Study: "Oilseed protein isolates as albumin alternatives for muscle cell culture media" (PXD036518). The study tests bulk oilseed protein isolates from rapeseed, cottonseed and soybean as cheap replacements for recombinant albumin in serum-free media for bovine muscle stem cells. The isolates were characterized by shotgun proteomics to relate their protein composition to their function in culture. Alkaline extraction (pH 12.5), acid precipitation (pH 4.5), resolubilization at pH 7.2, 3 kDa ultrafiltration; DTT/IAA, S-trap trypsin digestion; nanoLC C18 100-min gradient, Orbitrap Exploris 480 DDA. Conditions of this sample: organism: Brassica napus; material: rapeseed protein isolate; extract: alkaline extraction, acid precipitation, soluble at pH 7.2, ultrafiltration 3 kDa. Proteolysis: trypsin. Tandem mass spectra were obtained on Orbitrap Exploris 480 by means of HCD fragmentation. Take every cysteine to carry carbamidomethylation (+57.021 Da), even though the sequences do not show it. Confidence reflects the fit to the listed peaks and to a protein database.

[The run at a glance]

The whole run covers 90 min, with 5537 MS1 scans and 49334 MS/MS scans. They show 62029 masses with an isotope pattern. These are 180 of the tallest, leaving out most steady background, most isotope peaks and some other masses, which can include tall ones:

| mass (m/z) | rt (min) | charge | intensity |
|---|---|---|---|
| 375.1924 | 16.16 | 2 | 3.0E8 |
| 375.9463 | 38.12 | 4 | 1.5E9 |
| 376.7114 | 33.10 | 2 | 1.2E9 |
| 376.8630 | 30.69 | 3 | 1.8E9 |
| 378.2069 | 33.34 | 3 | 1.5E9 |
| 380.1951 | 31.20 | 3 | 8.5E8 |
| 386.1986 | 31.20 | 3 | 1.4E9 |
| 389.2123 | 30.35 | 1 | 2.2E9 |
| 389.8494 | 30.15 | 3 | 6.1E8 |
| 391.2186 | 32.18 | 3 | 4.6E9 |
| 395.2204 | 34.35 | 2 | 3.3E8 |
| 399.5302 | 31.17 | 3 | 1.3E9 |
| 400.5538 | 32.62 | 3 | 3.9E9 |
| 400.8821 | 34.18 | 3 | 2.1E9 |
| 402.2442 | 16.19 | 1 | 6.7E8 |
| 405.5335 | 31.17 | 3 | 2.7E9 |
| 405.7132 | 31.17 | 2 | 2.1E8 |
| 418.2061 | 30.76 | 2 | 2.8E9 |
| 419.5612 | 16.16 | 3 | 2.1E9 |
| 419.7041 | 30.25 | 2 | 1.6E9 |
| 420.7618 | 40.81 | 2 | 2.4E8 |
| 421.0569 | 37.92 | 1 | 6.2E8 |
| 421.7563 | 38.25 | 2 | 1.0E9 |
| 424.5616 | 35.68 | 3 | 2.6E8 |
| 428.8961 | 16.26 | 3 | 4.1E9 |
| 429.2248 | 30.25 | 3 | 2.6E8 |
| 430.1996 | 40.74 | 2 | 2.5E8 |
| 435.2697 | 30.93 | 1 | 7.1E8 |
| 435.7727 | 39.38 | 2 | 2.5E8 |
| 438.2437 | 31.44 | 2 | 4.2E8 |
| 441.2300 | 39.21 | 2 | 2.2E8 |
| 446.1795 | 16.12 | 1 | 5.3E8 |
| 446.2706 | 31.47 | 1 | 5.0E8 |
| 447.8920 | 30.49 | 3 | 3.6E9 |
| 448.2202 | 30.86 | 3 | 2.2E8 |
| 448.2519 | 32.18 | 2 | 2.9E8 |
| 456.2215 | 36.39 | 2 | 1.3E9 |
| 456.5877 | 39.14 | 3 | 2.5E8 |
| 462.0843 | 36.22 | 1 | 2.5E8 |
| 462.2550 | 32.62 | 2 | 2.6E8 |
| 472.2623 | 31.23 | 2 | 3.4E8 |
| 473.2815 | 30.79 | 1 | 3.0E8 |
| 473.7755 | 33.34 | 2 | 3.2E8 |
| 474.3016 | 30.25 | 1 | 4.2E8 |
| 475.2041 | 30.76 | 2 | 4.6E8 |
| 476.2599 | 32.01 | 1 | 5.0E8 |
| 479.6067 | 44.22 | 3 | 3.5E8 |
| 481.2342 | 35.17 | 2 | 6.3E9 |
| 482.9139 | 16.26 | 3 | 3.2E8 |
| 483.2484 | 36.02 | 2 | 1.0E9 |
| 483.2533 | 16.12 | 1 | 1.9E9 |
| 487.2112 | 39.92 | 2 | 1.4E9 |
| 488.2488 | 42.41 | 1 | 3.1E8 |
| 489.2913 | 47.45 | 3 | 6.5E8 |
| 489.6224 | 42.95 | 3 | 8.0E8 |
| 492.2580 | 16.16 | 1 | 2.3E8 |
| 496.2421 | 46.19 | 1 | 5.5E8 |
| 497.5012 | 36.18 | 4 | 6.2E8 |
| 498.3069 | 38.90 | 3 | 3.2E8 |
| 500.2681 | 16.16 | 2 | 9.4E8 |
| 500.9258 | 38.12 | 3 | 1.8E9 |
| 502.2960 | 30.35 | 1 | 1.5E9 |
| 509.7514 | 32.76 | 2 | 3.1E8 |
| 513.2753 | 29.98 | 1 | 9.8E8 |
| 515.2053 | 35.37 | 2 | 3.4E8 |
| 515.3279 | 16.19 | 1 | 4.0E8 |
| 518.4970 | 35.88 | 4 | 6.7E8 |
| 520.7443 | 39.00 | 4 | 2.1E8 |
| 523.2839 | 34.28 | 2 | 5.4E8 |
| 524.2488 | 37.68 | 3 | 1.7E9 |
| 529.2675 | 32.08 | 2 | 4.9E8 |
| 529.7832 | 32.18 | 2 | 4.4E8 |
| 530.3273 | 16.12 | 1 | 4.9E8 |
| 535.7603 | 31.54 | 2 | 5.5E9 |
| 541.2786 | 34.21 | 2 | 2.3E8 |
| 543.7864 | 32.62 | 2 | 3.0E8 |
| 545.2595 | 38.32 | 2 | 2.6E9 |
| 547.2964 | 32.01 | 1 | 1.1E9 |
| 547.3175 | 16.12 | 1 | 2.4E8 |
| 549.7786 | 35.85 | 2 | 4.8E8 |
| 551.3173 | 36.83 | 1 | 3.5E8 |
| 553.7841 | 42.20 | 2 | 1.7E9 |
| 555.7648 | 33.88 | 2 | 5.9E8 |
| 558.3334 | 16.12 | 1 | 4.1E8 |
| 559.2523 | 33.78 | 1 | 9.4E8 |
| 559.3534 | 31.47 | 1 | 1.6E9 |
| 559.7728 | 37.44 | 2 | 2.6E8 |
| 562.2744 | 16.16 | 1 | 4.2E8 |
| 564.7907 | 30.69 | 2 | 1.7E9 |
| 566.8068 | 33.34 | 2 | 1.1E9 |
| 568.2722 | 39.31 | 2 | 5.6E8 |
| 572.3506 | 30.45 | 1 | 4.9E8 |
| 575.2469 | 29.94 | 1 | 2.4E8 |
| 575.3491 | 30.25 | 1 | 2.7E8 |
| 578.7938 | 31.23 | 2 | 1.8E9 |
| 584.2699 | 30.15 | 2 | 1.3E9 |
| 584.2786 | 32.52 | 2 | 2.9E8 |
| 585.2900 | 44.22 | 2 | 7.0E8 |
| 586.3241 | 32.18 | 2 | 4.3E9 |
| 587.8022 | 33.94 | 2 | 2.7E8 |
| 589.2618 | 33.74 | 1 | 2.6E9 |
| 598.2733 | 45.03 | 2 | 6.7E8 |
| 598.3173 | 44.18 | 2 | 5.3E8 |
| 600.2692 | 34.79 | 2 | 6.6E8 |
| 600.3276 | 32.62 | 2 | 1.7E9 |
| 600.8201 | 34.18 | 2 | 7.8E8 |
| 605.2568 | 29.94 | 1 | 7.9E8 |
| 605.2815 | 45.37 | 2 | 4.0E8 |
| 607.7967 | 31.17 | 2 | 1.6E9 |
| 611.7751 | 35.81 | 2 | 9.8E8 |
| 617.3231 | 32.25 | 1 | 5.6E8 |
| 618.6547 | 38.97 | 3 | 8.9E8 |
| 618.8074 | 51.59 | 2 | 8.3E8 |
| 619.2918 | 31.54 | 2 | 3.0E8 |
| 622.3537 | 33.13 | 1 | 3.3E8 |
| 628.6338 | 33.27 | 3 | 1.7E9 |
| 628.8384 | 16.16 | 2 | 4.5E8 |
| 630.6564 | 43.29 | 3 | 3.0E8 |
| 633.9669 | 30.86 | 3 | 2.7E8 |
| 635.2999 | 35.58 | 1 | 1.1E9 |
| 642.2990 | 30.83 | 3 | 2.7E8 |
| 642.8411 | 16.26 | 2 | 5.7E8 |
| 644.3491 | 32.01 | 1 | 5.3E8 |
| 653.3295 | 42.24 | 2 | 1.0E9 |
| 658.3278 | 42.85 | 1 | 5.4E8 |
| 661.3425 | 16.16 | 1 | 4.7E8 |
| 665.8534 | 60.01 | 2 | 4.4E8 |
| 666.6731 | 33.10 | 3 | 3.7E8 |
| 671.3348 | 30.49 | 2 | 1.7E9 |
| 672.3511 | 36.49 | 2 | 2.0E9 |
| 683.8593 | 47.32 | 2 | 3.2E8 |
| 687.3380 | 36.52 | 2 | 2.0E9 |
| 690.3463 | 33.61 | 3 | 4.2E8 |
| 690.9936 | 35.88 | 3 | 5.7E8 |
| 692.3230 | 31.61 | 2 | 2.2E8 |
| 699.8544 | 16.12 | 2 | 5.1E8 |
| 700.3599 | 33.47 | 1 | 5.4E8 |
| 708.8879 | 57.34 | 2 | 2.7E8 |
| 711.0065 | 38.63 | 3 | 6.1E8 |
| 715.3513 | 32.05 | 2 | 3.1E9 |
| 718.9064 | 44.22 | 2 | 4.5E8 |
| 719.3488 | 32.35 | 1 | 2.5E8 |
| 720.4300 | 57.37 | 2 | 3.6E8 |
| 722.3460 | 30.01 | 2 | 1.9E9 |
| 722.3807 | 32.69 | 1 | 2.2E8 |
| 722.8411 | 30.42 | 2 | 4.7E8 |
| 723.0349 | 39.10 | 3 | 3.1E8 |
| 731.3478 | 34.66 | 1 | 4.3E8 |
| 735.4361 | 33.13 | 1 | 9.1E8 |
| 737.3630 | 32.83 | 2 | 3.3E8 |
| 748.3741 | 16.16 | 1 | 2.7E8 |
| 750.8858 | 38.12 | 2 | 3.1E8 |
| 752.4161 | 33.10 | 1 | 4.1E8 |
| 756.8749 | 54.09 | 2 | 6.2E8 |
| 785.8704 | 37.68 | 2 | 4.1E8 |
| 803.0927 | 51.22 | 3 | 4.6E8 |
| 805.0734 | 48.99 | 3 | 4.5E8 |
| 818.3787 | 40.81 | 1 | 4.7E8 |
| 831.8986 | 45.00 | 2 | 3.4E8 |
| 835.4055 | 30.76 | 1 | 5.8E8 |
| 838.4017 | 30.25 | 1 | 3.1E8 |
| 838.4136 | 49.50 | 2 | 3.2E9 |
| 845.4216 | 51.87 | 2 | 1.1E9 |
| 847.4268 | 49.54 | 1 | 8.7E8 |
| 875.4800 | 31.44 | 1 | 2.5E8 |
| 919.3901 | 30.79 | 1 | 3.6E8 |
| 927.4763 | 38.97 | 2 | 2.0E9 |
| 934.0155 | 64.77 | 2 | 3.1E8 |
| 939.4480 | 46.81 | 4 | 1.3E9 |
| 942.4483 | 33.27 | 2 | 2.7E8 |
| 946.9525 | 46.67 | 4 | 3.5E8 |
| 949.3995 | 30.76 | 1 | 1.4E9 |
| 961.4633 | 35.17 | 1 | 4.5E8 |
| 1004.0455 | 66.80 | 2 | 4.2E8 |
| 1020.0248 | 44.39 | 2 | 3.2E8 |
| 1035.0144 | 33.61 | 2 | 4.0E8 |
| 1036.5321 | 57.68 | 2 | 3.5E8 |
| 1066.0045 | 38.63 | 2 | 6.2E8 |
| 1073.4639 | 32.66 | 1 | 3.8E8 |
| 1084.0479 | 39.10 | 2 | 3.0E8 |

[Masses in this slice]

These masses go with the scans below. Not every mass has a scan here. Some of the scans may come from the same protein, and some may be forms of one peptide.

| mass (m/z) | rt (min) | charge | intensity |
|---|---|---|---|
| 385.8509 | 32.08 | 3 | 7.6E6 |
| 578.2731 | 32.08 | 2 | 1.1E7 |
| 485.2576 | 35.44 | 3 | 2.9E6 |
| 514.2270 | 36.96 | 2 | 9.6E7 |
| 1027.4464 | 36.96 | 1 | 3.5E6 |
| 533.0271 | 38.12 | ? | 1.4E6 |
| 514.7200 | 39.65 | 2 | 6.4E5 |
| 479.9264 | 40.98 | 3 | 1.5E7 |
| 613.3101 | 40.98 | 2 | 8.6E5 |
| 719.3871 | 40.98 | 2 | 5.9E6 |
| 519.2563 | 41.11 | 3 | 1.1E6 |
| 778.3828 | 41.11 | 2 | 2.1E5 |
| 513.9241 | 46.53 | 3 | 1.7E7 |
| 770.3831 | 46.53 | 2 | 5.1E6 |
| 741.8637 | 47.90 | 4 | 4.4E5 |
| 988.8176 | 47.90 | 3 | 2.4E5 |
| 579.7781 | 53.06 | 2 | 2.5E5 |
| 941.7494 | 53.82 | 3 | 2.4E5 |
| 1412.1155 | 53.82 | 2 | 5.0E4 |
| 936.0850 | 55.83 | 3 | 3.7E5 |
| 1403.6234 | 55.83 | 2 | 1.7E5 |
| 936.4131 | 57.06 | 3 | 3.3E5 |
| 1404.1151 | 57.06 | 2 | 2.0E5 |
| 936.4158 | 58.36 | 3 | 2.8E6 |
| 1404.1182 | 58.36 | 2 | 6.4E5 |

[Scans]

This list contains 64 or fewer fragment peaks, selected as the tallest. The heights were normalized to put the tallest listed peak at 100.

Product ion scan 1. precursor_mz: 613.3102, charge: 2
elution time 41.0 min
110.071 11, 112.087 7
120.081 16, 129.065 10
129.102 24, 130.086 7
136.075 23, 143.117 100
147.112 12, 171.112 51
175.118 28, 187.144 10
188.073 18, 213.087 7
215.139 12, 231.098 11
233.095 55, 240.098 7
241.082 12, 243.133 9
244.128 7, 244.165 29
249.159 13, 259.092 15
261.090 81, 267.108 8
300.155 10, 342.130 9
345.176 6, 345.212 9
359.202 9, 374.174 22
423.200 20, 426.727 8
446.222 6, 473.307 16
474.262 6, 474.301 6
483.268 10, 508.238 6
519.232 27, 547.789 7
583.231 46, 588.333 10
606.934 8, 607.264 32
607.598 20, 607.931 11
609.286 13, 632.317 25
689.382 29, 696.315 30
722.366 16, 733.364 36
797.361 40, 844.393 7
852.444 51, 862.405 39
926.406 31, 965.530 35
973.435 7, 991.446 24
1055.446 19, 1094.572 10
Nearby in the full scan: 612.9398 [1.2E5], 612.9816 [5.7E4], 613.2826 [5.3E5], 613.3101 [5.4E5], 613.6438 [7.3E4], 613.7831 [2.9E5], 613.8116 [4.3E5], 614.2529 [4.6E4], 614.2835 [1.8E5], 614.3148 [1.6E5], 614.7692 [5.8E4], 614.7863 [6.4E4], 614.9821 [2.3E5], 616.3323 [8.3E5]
Match: MELYTDKTPK
Certainty: near certain
Other possibilities: nothing close
Peak identities: 147.112 is y1 | 244.165 is y2 | 345.212 is y3 | 473.307 is y4 | 588.333 is y5 | 689.382 is y6 | 852.444 is y7 | 426.727 is y7++ | 965.530 is y8 | 483.268 is y8++ | 1094.572 is y9 | 547.789 is y9++ | 261.090 is b2 | 374.174 is b3 | 129.102 is y1-H2O | 130.086 is y1-NH3 | 474.262 is y8-H2O++ | 233.095 is a2 | 345.176 is TDK internal | 446.222 is TDKT internal | 508.238 is YTDK internal | 136.075 is imm. Y

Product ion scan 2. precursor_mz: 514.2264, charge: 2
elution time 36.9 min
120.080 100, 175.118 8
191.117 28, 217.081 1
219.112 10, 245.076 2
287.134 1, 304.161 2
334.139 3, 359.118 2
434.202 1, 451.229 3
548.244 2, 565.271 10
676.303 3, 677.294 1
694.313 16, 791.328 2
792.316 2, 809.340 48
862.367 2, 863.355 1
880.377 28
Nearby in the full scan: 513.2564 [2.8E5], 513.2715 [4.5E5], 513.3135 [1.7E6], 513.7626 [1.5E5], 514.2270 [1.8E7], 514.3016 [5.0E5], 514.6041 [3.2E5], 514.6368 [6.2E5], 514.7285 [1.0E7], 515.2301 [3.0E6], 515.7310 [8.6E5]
Match: FADENFER
Certainty: near certain
Other possibilities: nothing close
Peak identities: 175.118 is y1 | 304.161 is y2 | 451.229 is y3 | 565.271 is y4 | 694.313 is y5 | 809.340 is y6 | 880.377 is y7 | 219.112 is b2 | 334.139 is b3 | 287.134 is y2-NH3 | 434.202 is y3-NH3 | 548.244 is y4-NH3 | 676.303 is y5-H2O | 677.294 is y5-NH3 | 791.328 is y6-H2O | 792.316 is y6-NH3 | 862.367 is y7-H2O | 863.355 is y7-NH3 | 191.117 is a2 | 217.081 is DE-CO internal | 245.076 is DE internal | 359.118 is DEN internal | 120.080 is imm. F

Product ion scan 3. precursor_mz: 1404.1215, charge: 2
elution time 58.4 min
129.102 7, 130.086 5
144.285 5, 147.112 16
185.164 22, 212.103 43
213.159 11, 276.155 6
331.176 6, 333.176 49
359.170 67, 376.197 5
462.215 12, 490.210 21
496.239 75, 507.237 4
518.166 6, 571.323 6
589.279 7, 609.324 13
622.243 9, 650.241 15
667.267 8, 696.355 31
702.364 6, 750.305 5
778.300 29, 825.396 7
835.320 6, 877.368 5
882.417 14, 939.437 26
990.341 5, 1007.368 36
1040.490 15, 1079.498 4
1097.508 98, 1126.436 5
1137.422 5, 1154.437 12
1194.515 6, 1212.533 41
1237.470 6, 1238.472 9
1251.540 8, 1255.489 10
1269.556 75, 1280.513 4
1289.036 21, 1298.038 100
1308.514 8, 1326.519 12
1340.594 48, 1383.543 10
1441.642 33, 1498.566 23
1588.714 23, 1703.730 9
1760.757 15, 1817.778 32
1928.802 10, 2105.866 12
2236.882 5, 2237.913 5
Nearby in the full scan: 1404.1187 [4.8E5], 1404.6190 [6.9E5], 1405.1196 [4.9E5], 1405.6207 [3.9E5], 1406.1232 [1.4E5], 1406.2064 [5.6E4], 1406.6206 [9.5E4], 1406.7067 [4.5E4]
Match: VIPNFMCQGGDFTAGN(deam)GTGGESIYGEK
Certainty: near certain
Other possibilities: nothing close
Peak identities: 147.112 is y1 | 276.155 is y2 | 333.176 is y3 | 496.239 is y4 | 609.324 is y5 | 696.355 is y6 | 825.396 is y7 | 882.417 is y8 | 939.437 is y9 | 1040.490 is y10 | 1097.508 is y11 | 1212.533 is y12 | 1269.556 is y13 | 1340.594 is y14 | 1441.642 is y15 | 1588.714 is y16 | 1703.730 is y17 | 1760.757 is y18 | 1817.778 is y19 | 2105.866 is y21 | 1298.038 is y25++ | 213.159 is b2 | 571.323 is b5 | 702.364 is b6 | 129.102 is y1-H2O | 130.086 is y1-NH3 | 1079.498 is y11-H2O | 1194.515 is y12-H2O | 1251.540 is y13-H2O | 1928.802 is y20-NH3 | 1289.036 is y25-H2O++ | 185.164 is a2 | 212.103 is PN internal | 359.170 is PNF internal | 490.210 is PNFM internal | 650.241 is PNFMC internal | 778.300 is PNFMCQ internal

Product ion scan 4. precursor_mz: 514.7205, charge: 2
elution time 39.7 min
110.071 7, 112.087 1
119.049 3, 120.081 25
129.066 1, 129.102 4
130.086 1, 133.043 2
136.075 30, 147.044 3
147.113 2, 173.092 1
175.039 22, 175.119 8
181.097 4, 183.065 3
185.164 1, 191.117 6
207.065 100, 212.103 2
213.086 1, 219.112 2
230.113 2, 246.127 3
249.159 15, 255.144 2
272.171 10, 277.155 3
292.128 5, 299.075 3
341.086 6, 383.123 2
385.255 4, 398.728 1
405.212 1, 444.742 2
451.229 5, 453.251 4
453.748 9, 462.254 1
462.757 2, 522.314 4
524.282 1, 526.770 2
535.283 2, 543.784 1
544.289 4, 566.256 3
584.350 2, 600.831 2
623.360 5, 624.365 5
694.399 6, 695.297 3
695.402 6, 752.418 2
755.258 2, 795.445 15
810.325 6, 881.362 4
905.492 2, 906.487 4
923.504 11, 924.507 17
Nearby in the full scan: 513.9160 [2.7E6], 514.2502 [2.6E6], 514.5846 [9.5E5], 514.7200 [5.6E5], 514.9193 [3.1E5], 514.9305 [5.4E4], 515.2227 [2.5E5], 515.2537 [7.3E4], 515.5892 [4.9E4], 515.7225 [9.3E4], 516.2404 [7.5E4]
Against scan 2, this peptide measures about 0.99 Da heavier. Recurring here: scan 2's b2, y1 and y3. Shifted by that mass: scan 2's y4 to 566.256, y5 to 695.297, y6 to 810.325, y7 to 881.362.
Match: FADEN(deam)FER
Certainty: very likely
Other possibilities: nothing close
Peak identities: 175.119 is y1 | 451.229 is y3 | 566.256 is y4 | 695.297 is y5 | 810.325 is y6 | 881.362 is y7 | 219.112 is b2 | 191.117 is a2 | 112.087 is imm. R-NH3 | 120.081 is imm. F

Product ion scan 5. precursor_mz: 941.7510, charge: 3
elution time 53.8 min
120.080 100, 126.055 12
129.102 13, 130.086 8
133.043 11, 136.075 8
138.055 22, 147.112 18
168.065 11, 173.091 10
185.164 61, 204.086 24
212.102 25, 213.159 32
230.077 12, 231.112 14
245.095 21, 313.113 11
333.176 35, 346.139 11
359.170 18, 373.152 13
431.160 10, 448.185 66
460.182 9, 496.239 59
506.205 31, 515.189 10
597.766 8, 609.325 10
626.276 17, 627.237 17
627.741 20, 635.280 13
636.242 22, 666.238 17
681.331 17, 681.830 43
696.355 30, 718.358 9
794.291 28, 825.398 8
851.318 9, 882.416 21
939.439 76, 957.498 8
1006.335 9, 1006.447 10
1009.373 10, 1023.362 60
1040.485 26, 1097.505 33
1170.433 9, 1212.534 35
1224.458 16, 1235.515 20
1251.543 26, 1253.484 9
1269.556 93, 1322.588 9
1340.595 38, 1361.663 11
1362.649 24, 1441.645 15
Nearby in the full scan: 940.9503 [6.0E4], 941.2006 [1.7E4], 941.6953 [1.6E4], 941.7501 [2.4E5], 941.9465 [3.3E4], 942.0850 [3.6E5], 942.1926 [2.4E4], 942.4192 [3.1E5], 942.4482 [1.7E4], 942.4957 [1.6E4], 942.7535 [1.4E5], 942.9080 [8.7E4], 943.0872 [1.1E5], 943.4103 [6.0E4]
Against scan 3, the neutral mass is about 16.00 Da heavier. Shared peaks include scan 3's y8, y9, y10, y11, y12, y13, y14 and y15. Moved by the same mass: scan 3's b6 to 718.358.
Match: VIPNFM(ox)CQGGDFTAGN(deam)GTGGESIYGEK
Certainty: very likely
Other possibilities: nothing close
Peak identities: 147.112 is y1 | 333.176 is y3 | 496.239 is y4 | 609.325 is y5 | 696.355 is y6 | 825.398 is y7 | 882.416 is y8 | 939.439 is y9 | 1040.485 is y10 | 1097.505 is y11 | 1212.534 is y12 | 1269.556 is y13 | 635.280 is y13++ | 1340.595 is y14 | 1441.645 is y15 | 213.159 is b2 | 718.358 is b6 | 1006.447 is b8 | 1235.515 is b11 | 129.102 is y1-H2O | 130.086 is y1-NH3 | 597.766 is y12-H2O++ | 1251.543 is y13-H2O | 626.276 is y13-H2O++ | 1322.588 is y14-H2O | 185.164 is a2 | 173.091 is TA internal | 212.102 is PN internal | 230.077 is GGD internal | 359.170 is PNF internal | 506.205 is PNFM(ox) internal | 666.238 is PNFM(ox)C internal | 794.291 is PNFM(ox)CQ internal | 120.080 is imm. F | 133.043 is imm. C(cam) | 136.075 is imm. Y

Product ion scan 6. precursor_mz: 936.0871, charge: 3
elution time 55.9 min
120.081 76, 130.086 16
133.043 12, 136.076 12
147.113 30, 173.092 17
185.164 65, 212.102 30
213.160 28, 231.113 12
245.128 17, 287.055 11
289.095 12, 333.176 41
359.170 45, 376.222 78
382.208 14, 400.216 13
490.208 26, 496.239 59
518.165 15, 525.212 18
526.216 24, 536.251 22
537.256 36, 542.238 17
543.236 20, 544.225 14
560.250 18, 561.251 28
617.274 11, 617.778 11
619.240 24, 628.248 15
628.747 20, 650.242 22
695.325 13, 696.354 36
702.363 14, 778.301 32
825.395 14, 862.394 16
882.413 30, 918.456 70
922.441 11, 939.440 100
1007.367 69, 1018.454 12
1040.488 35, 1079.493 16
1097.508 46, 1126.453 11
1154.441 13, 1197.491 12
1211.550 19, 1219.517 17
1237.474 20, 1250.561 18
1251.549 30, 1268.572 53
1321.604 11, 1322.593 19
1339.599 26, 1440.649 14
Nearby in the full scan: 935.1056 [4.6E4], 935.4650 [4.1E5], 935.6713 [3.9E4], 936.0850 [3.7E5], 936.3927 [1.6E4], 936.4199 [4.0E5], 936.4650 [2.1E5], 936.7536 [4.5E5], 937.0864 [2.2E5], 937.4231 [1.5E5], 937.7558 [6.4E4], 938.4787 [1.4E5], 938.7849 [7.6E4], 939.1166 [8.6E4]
Against scan 3, this peptide measures about 0.99 Da lighter. The peaks in common include that scan's y3, y4, y6, y7, y8, y9, y10 and y11. Shifted by that mass: that scan's y12 to 1211.550, y13 to 1268.572, y14 to 1339.599, y15 to 1440.649.
Match: VIPNFMCQGGDFTAGNGTGGESIYGEK
Certainty: near certain
Other possibilities: nothing close
Peak identities: 147.113 is y1 | 333.176 is y3 | 496.239 is y4 | 696.354 is y6 | 825.395 is y7 | 882.413 is y8 | 939.440 is y9 | 1040.488 is y10 | 1097.508 is y11 | 1211.550 is y12 | 1268.572 is y13 | 1339.599 is y14 | 1440.649 is y15 | 213.160 is b2 | 702.363 is b6 | 862.394 is b7 | 1219.517 is b11 | 130.086 is y1-NH3 | 1079.493 is y11-H2O | 1250.561 is y13-H2O | 1251.549 is y13-NH3 | 1321.604 is y14-H2O | 1322.593 is y14-NH3 | 185.164 is a2 | 173.092 is TA internal | 212.102 is PN internal | 289.095 is CQ internal | 359.170 is PNF internal | 490.208 is PNFM internal | 650.242 is PNFMC internal | 778.301 is PNFMCQ internal | 120.081 is imm. F | 133.043 is imm. C(cam) | 136.076 is imm. Y

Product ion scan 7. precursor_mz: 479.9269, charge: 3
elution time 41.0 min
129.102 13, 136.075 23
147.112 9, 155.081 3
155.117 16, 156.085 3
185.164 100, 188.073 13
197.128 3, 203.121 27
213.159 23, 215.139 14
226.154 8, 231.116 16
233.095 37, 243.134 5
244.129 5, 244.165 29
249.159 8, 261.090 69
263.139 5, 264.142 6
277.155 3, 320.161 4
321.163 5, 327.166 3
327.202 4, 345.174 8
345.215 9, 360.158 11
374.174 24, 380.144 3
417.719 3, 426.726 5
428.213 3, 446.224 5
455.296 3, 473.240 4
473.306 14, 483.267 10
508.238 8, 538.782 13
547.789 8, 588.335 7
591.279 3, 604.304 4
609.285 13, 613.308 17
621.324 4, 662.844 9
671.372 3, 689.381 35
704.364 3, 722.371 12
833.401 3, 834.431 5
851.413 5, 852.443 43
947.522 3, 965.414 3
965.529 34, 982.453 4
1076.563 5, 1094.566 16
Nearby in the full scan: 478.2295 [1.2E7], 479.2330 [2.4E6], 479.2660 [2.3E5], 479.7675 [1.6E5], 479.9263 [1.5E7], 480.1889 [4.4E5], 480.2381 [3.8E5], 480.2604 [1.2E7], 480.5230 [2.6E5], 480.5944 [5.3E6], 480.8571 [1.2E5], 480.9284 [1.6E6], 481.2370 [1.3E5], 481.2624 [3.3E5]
Compared with scan 1, this peptide measures about 212.15 Da heavier. The peaks in common include that scan's y5, y6, y7, y7++, y8, y8++, y9 and y9++. Shifted by that mass: that scan's b2 to 473.240 (b4 here).
Match: IVMELYTDKTPK
Certainty: near certain
Other possibilities: nothing close
Peak identities: 147.112 is y1 | 244.165 is y2 | 345.215 is y3 | 473.306 is y4 | 588.335 is y5 | 689.381 is y6 | 852.443 is y7 | 426.726 is y7++ | 965.529 is y8 | 483.267 is y8++ | 1094.566 is y9 | 547.789 is y9++ | 613.308 is y10++ | 662.844 is y11++ | 213.159 is b2 | 473.240 is b4 | 129.102 is y1-H2O | 226.154 is y2-H2O | 327.202 is y3-H2O | 455.296 is y4-H2O | 671.372 is y6-H2O | 834.431 is y7-H2O | 417.719 is y7-H2O++ | 947.522 is y8-H2O | 1076.563 is y9-H2O | 538.782 is y9-H2O++ | 604.304 is y10-H2O++ | 185.164 is a2 | 203.121 is VM-CO internal | 215.139 is EL-CO internal | 231.116 is VM internal | 233.095 is ME-CO internal | 243.134 is EL internal | 244.129 is DK internal | 249.159 is LY-CO internal | 261.090 is ME internal | 277.155 is LY internal | 327.166 is TDK-H2O internal | 345.174 is TDK internal | 360.158 is VME internal | 374.174 is MEL internal | 380.144 is YTD internal | 446.224 is TDKT internal | 508.238 is YTDK internal | 136.075 is imm. Y

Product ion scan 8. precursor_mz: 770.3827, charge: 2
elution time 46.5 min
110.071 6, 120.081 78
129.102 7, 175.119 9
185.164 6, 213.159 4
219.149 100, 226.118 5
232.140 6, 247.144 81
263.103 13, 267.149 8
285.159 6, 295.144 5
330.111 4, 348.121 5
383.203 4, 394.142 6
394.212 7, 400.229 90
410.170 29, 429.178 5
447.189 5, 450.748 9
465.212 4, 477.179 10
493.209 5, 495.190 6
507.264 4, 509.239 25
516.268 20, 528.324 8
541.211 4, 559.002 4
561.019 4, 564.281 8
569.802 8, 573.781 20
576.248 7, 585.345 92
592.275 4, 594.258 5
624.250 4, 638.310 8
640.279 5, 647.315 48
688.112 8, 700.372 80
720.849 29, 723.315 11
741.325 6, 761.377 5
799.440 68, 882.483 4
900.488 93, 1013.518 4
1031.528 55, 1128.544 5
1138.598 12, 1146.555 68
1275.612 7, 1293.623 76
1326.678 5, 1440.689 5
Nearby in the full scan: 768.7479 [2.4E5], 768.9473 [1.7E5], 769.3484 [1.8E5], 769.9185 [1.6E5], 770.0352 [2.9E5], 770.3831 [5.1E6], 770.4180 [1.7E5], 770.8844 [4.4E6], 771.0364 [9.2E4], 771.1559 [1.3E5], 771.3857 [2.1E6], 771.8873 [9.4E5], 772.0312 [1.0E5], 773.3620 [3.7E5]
Match: VFFDMTVDGKPAGR
Certainty: near certain
Other possibilities: nothing close
Peak identities: 175.119 is y1 | 232.140 is y2 | 400.229 is y4 | 528.324 is y5 | 585.345 is y6 | 700.372 is y7 | 799.440 is y8 | 900.488 is y9 | 450.748 is y9++ | 1031.528 is y10 | 516.268 is y10++ | 1146.555 is y11 | 573.781 is y11++ | 1293.623 is y12 | 647.315 is y12++ | 1440.689 is y13 | 720.849 is y13++ | 247.144 is b2 | 394.212 is b3 | 509.239 is b4 | 640.279 is b5 | 741.325 is b6 | 383.203 is y4-NH3 | 882.483 is y9-H2O | 1013.518 is y10-H2O | 507.264 is y10-H2O++ | 1128.544 is y11-H2O | 1275.612 is y12-H2O | 638.310 is y12-H2O++ | 723.315 is b6-H2O | 219.149 is a2 | 761.377 is parent-H2O++ | 226.118 is PAG internal | 263.103 is FD internal | 267.149 is FF-CO internal | 295.144 is FF internal | 330.111 is DMT-H2O internal | 348.121 is DMT internal | 394.142 is FDM internal | 410.170 is FFD internal | 447.189 is DMTV internal | 495.190 is FDMT internal | 541.211 is FFDM internal | 120.081 is imm. F

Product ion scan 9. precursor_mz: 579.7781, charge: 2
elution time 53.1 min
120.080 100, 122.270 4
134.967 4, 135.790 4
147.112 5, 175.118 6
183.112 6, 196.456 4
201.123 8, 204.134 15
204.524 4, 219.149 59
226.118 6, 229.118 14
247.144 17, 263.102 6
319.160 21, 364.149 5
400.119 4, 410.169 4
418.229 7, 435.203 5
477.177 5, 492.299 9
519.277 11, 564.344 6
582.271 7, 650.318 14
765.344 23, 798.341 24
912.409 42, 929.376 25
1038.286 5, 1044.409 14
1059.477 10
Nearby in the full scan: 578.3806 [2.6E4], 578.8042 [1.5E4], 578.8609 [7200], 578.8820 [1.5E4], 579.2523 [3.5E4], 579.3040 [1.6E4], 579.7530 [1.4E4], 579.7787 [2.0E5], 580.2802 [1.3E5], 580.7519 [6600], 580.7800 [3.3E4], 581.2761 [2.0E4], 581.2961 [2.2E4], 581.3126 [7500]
Against scan 8, the neutral mass is about 381.21 Da lighter. The peaks in common include scan 8's b2. Shifted by that mass: scan 8's y5 to 147.112 (y1 here), y6 to 204.134 (y2 here), y7 to 319.160 (y3 here), y8 to 418.229 (y4 here), y9 to 519.277 (y5 here).
Match: VFFDMTVDGK
Certainty: near certain
Other possibilities: nothing close
Peak identities: 147.112 is y1 | 204.134 is y2 | 319.160 is y3 | 418.229 is y4 | 519.277 is y5 | 650.318 is y6 | 765.344 is y7 | 912.409 is y8 | 1059.477 is y9 | 247.144 is b2 | 219.149 is a2 | 183.112 is TV-H2O internal | 201.123 is TV internal | 263.102 is FD internal | 410.169 is FFD internal | 120.080 is imm. F

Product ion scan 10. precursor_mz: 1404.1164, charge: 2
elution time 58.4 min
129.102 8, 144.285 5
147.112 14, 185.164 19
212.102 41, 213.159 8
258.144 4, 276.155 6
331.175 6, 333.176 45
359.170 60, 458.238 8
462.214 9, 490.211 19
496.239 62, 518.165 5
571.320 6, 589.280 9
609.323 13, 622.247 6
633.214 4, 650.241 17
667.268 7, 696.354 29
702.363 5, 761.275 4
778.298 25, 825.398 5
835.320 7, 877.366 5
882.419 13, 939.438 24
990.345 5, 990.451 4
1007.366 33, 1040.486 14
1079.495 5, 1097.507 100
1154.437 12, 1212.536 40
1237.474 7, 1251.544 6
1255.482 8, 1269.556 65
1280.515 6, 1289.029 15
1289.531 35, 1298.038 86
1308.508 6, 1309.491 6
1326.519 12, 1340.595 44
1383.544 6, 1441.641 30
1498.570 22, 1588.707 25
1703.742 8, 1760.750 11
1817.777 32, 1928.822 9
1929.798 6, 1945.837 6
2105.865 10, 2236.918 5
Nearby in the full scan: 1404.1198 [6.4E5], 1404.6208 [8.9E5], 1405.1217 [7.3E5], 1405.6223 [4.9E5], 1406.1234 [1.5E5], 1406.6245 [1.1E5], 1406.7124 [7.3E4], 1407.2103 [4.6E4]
The same precursor as scan 3 and at about the same time. The peaks in common include that scan's y14, y15, y16, y17, y18, y19, y21 and y25++.
Match: VIPNFMCQGGDFTAGN(deam)GTGGESIYGEK
Certainty: near certain
Other possibilities: nothing close
Peak identities: 147.112 is y1 | 276.155 is y2 | 333.176 is y3 | 496.239 is y4 | 609.323 is y5 | 696.354 is y6 | 825.398 is y7 | 882.419 is y8 | 939.438 is y9 | 1040.486 is y10 | 1097.507 is y11 | 1212.536 is y12 | 1269.556 is y13 | 1340.595 is y14 | 1441.641 is y15 | 1588.707 is y16 | 1703.742 is y17 | 1760.750 is y18 | 1817.777 is y19 | 1945.837 is y20 | 2105.865 is y21 | 2236.918 is y22 | 1298.038 is y25++ | 213.159 is b2 | 571.320 is b5 | 702.363 is b6 | 990.451 is b8 | 129.102 is y1-H2O | 258.144 is y2-H2O | 1079.495 is y11-H2O | 1251.544 is y13-H2O | 1928.822 is y20-NH3 | 1289.029 is y25-H2O++ | 1289.531 is y25-NH3++ | 185.164 is a2 | 212.102 is PN internal | 359.170 is PNF internal | 490.211 is PNFM internal | 650.241 is PNFMC internal | 778.298 is PNFMCQ internal

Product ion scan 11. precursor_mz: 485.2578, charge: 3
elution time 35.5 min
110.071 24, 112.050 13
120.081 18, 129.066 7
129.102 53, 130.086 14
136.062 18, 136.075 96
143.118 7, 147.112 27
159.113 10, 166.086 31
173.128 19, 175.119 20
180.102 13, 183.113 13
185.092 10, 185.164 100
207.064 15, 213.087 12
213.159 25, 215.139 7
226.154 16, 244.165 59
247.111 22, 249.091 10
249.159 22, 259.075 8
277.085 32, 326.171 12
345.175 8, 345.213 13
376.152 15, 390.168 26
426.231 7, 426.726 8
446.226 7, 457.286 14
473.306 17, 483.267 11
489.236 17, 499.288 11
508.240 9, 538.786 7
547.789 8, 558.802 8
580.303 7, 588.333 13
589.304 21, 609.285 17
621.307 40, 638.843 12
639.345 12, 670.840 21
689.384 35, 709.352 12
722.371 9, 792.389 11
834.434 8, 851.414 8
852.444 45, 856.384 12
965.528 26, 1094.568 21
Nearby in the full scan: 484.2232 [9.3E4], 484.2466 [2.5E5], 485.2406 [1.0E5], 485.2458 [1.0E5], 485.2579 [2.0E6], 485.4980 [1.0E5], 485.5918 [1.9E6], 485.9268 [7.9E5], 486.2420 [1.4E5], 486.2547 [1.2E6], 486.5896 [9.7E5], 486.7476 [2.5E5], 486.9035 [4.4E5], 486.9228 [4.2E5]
Compared with scan 7, this peptide measures about 15.99 Da heavier. Shared peaks include scan 7's y5, y6, y7, y7++, y8, y8++, y9 and y9++. Shifted by that mass, divided by the ion's charge: scan 7's b4 to 489.236, y10++ to 621.307, y11++ to 670.840.
Match: IVM(ox)ELYTDKTPK
Certainty: near certain
Other possibilities: nothing close
Peak identities: 147.112 is y1 | 244.165 is y2 | 345.213 is y3 | 473.306 is y4 | 588.333 is y5 | 689.384 is y6 | 852.444 is y7 | 426.726 is y7++ | 965.528 is y8 | 483.267 is y8++ | 1094.568 is y9 | 547.789 is y9++ | 621.307 is y10++ | 670.840 is y11++ | 213.159 is b2 | 489.236 is b4 | 129.102 is y1-H2O | 130.086 is y1-NH3 | 226.154 is y2-H2O | 834.434 is y7-H2O | 538.786 is y9-H2O++ | 589.304 is y10-CH4SO++ | 638.843 is y11-CH4SO++ | 185.164 is a2 | 247.111 is VM(ox) internal | 249.091 is M(ox)E-CO internal | 259.075 is M(ox)E-H2O internal | 277.085 is M(ox)E internal | 345.175 is TDK internal | 376.152 is VM(ox)E internal | 390.168 is M(ox)EL internal | 446.226 is TDKT internal | 508.240 is YTDK internal | 136.075 is imm. Y | 639.345 is y11-CH4SO++ M+1

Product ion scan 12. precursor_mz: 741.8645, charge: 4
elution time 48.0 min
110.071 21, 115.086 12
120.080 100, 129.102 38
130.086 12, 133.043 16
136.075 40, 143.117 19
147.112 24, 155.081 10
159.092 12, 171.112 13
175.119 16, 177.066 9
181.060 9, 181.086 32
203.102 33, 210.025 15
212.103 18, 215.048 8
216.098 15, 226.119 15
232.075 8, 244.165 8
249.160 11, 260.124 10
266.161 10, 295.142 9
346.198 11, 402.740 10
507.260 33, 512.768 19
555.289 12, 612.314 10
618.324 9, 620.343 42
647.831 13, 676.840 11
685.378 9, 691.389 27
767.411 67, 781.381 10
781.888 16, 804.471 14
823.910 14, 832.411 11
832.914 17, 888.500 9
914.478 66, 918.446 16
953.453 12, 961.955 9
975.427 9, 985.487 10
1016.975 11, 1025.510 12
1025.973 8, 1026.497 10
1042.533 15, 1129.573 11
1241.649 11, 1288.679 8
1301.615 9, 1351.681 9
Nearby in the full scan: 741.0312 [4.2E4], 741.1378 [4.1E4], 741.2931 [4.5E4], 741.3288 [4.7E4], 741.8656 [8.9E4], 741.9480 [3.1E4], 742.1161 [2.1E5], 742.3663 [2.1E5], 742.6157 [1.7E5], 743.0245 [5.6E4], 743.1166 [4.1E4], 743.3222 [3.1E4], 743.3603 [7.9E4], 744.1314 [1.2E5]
Match: KHTGPGILSM(ox)ANAGPNTN(deam)GSQFFICTVK
Certainty: very likely
Other possibilities: nothing close
Peak identities: 147.112 is y1 | 507.260 is y4 | 620.343 is y5 | 767.411 is y6 | 914.478 is y7 | 1042.533 is y8 | 1129.573 is y9 | 1301.615 is y11 | 266.161 is b2 | 691.389 is b7 | 346.198 is b7++ | 804.471 is b8 | 402.740 is b8++ | 555.289 is b11++ | 612.314 is b12++ | 647.831 is b13++ | 1351.681 is b14 | 781.888 is b16++ | 832.411 is b17++ | 918.446 is b19++ | 961.955 is b20++ | 1025.973 is b21++ | 129.102 is y1-H2O | 130.086 is y1-NH3 | 1025.510 is y8-NH3 | 512.768 is y8-H2O++ | 1016.975 is b21-H2O++ | 143.117 is GI-CO internal | 155.081 is GP internal | 171.112 is GI internal | 212.103 is PN internal | 216.098 is NT internal | 226.119 is AGP internal | 295.142 is FF internal | 110.071 is imm. H | 120.080 is imm. F | 133.043 is imm. C(cam) | 832.914 is b17++ M+1

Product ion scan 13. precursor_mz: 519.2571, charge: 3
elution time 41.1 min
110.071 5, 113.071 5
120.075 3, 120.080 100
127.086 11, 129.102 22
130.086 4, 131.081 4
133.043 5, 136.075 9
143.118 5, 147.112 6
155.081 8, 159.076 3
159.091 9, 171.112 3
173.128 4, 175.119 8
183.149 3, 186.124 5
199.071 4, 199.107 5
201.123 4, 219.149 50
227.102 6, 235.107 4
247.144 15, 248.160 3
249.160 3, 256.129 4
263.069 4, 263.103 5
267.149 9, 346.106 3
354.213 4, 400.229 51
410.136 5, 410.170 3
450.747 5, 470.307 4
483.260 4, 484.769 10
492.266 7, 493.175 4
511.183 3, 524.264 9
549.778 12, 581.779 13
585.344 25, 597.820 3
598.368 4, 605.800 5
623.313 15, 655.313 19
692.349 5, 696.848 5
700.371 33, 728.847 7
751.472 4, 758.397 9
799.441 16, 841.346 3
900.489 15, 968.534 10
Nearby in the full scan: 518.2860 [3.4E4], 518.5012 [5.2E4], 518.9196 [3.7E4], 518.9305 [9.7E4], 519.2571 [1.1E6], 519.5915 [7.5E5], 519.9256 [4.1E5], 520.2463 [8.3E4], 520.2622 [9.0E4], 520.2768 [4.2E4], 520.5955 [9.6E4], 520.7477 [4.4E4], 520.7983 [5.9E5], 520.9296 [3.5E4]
Relative to scan 8, the neutral mass is about 16.00 Da heavier. Recurring here: scan 8's b2, y1, y4, y6, y7, y8, y9 and y9++. Shifted by that mass, divided by the ion's charge: scan 8's y10++ to 524.264, y11++ to 581.779, y12++ to 655.313, y13++ to 728.847.
Match: VFFDM(ox)TVDGKPAGR
Certainty: near certain
Other possibilities: nothing close
Peak identities: 175.119 is y1 | 400.229 is y4 | 585.344 is y6 | 700.371 is y7 | 799.441 is y8 | 900.489 is y9 | 450.747 is y9++ | 524.264 is y10++ | 581.779 is y11++ | 655.313 is y12++ | 728.847 is y13++ | 247.144 is b2 | 492.266 is y10-CH4SO++ | 549.778 is y11-CH4SO++ | 623.313 is y12-CH4SO++ | 696.848 is y13-CH4SO++ | 219.149 is a2 | 173.128 is TV-CO internal | 186.124 is GK internal | 201.123 is TV internal | 235.107 is FD-CO internal | 263.069 is DM(ox) internal | 263.103 is FD internal | 354.213 is GKPA internal | 410.136 is FDM(ox) internal | 410.170 is FFD internal | 511.183 is FDM(ox)T internal | 120.080 is imm. F

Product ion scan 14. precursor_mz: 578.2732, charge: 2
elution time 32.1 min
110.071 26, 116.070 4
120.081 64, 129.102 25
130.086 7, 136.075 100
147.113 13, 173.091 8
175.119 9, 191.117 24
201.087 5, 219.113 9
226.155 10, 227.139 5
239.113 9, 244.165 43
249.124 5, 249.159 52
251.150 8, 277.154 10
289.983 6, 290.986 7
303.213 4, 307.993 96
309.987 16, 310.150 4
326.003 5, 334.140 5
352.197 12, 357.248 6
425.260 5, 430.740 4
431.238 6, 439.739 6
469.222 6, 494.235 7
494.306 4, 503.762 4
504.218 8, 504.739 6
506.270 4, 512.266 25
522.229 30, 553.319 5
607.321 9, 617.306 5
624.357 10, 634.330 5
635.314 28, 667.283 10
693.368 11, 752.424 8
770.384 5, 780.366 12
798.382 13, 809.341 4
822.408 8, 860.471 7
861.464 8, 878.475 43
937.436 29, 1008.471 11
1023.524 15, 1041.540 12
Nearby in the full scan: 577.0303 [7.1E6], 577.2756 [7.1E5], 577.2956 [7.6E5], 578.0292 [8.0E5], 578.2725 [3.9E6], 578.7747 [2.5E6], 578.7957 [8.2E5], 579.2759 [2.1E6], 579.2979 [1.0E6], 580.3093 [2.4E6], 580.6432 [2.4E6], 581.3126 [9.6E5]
Compared with scan 2, this peptide measures about 128.09 Da heavier. The peaks in common include that scan's b2 and b3. Shifted by that mass: that scan's y1 to 303.213 (y2 here), y4 to 693.368 (y5 here), y5 to 822.408 (y6 here), y6 to 937.436 (y7 here), y7 to 1008.471 (y8 here).
Match: FADENFERK
Certainty: very likely
Other possibilities: nothing close
Peak identities: 147.113 is y1 | 303.213 is y2 | 693.368 is y5 | 822.408 is y6 | 937.436 is y7 | 469.222 is y7++ | 1008.471 is y8 | 504.739 is y8++ | 219.113 is b2 | 334.140 is b3 | 129.102 is y1-H2O | 130.086 is y1-NH3 | 191.117 is a2 | 120.081 is imm. F

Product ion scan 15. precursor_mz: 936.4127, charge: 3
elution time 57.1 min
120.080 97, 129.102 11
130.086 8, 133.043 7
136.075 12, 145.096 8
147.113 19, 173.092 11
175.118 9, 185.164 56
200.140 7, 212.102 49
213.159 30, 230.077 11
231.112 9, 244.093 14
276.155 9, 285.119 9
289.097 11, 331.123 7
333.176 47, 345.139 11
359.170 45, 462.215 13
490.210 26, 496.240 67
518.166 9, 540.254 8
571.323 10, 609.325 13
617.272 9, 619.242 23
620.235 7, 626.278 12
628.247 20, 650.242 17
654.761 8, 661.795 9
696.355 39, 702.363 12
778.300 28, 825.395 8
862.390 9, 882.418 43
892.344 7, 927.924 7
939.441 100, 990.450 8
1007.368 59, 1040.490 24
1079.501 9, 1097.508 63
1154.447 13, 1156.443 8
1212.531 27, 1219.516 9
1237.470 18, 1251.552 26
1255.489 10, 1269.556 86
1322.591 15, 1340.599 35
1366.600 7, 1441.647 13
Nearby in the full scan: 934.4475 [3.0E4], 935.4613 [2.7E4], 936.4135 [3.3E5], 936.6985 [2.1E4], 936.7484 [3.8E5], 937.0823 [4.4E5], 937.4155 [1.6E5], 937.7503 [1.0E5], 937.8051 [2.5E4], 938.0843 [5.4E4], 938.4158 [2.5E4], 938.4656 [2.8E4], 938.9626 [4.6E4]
The same neutral mass as scan 10, at another charge. Shared peaks include scan 10's y8, y9, y10, y11, y12, y13, y14 and y15.
Match: VIPNFMCQGGDFTAGN(deam)GTGGESIYGEK
Certainty: near certain
Other possibilities: nothing close
Peak identities: 147.113 is y1 | 276.155 is y2 | 333.176 is y3 | 496.240 is y4 | 609.325 is y5 | 696.355 is y6 | 825.395 is y7 | 882.418 is y8 | 939.441 is y9 | 1040.490 is y10 | 1097.508 is y11 | 1212.531 is y12 | 1269.556 is y13 | 1340.599 is y14 | 1441.647 is y15 | 213.159 is b2 | 571.323 is b5 | 702.363 is b6 | 862.390 is b7 | 990.450 is b8 | 1219.516 is b11 | 1366.600 is b12 | 129.102 is y1-H2O | 130.086 is y1-NH3 | 1079.501 is y11-H2O | 540.254 is y11-H2O++ | 1251.552 is y13-H2O | 626.278 is y13-H2O++ | 1322.591 is y14-H2O | 661.795 is y14-H2O++ | 185.164 is a2 | 145.096 is TA-CO internal | 173.092 is TA internal | 212.102 is PN internal | 230.077 is GGD internal | 244.093 is AGN(deam) internal | 289.097 is CQ internal | 331.123 is GN(deam)GT internal | 345.139 is TAGN(deam) internal | 359.170 is PNF internal | 490.210 is PNFM internal | 650.242 is PNFMC internal | 778.300 is PNFMCQ internal | 120.080 is imm. F | 133.043 is imm. C(cam) | 136.075 is imm. Y

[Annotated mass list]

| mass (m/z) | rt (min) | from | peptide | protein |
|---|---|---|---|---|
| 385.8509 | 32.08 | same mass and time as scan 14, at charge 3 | FADENFERK | Peptidyl-prolyl cis-trans isomerase (A0A078DMP0) |
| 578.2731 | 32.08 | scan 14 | FADENFERK | Peptidyl-prolyl cis-trans isomerase (A0A078DMP0) |
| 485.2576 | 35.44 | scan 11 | IVM(ox)ELYTDKTPK | Peptidyl-prolyl cis-trans isomerase (A0A078DMP0) |
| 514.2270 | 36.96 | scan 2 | FADENFER | Peptidyl-prolyl cis-trans isomerase (A0A078DMP0) |
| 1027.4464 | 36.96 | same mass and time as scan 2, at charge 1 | FADENFER | Peptidyl-prolyl cis-trans isomerase (A0A078DMP0) |
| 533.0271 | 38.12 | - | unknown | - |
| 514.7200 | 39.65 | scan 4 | FADEN(deam)FER | Peptidyl-prolyl cis-trans isomerase (A0A078DMP0) |
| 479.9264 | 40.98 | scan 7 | IVMELYTDKTPK | Peptidyl-prolyl cis-trans isomerase (A0A078DMP0) |
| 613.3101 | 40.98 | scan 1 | MELYTDKTPK | Peptidyl-prolyl cis-trans isomerase (A0A078DMP0) |
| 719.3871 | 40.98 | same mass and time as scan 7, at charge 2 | IVMELYTDKTPK | Peptidyl-prolyl cis-trans isomerase (A0A078DMP0) |
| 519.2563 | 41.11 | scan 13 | VFFDM(ox)TVDGKPAGR | Peptidyl-prolyl cis-trans isomerase (A0A078DMP0) |
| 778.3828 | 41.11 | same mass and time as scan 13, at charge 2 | VFFDM(ox)TVDGKPAGR | Peptidyl-prolyl cis-trans isomerase (A0A078DMP0) |
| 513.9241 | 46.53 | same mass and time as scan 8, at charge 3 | VFFDMTVDGKPAGR | Peptidyl-prolyl cis-trans isomerase (A0A078DMP0) |
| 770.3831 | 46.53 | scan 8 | VFFDMTVDGKPAGR | Peptidyl-prolyl cis-trans isomerase (A0A078DMP0) |
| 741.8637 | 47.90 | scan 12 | KHTGPGILSM(ox)ANAGPNTN(deam)GSQFFICTVK | Peptidyl-prolyl cis-trans isomerase (A0A078DMP0) |
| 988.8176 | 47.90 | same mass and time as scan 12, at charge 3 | KHTGPGILSM(ox)ANAGPNTN(deam)GSQFFICTVK | Peptidyl-prolyl cis-trans isomerase (A0A078DMP0) |
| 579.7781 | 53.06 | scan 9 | VFFDMTVDGK | Peptidyl-prolyl cis-trans isomerase (A0A078DMP0) |
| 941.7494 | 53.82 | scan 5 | VIPNFM(ox)CQGGDFTAGN(deam)GTGGESIYGEK | Peptidyl-prolyl cis-trans isomerase (A0A078DMP0) |
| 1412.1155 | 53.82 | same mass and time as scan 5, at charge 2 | VIPNFM(ox)CQGGDFTAGN(deam)GTGGESIYGEK | Peptidyl-prolyl cis-trans isomerase (A0A078DMP0) |
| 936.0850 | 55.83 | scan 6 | VIPNFMCQGGDFTAGNGTGGESIYGEK | Peptidyl-prolyl cis-trans isomerase (A0A078DMP0) |
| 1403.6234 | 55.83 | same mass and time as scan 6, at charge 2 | VIPNFMCQGGDFTAGNGTGGESIYGEK | Peptidyl-prolyl cis-trans isomerase (A0A078DMP0) |
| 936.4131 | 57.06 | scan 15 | VIPNFMCQGGDFTAGN(deam)GTGGESIYGEK | Peptidyl-prolyl cis-trans isomerase (A0A078DMP0) |
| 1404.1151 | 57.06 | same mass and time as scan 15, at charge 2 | VIPNFMCQGGDFTAGN(deam)GTGGESIYGEK | Peptidyl-prolyl cis-trans isomerase (A0A078DMP0) |
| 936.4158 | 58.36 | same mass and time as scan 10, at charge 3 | VIPNFMCQGGDFTAGN(deam)GTGGESIYGEK | Peptidyl-prolyl cis-trans isomerase (A0A078DMP0) |
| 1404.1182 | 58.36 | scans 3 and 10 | VIPNFMCQGGDFTAGN(deam)GTGGESIYGEK | Peptidyl-prolyl cis-trans isomerase (A0A078DMP0) |

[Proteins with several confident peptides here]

- Scans 1, 2, 3, 4, 5, 6, 7, 8, 9, 10, 11, 12, 13, 14 and 15: 8 peptides of Peptidyl-prolyl cis-trans isomerase (BnaC03g60160D, A0A078DMP0). These scans cover residues 6-31 and 63-125 of its 172 residues.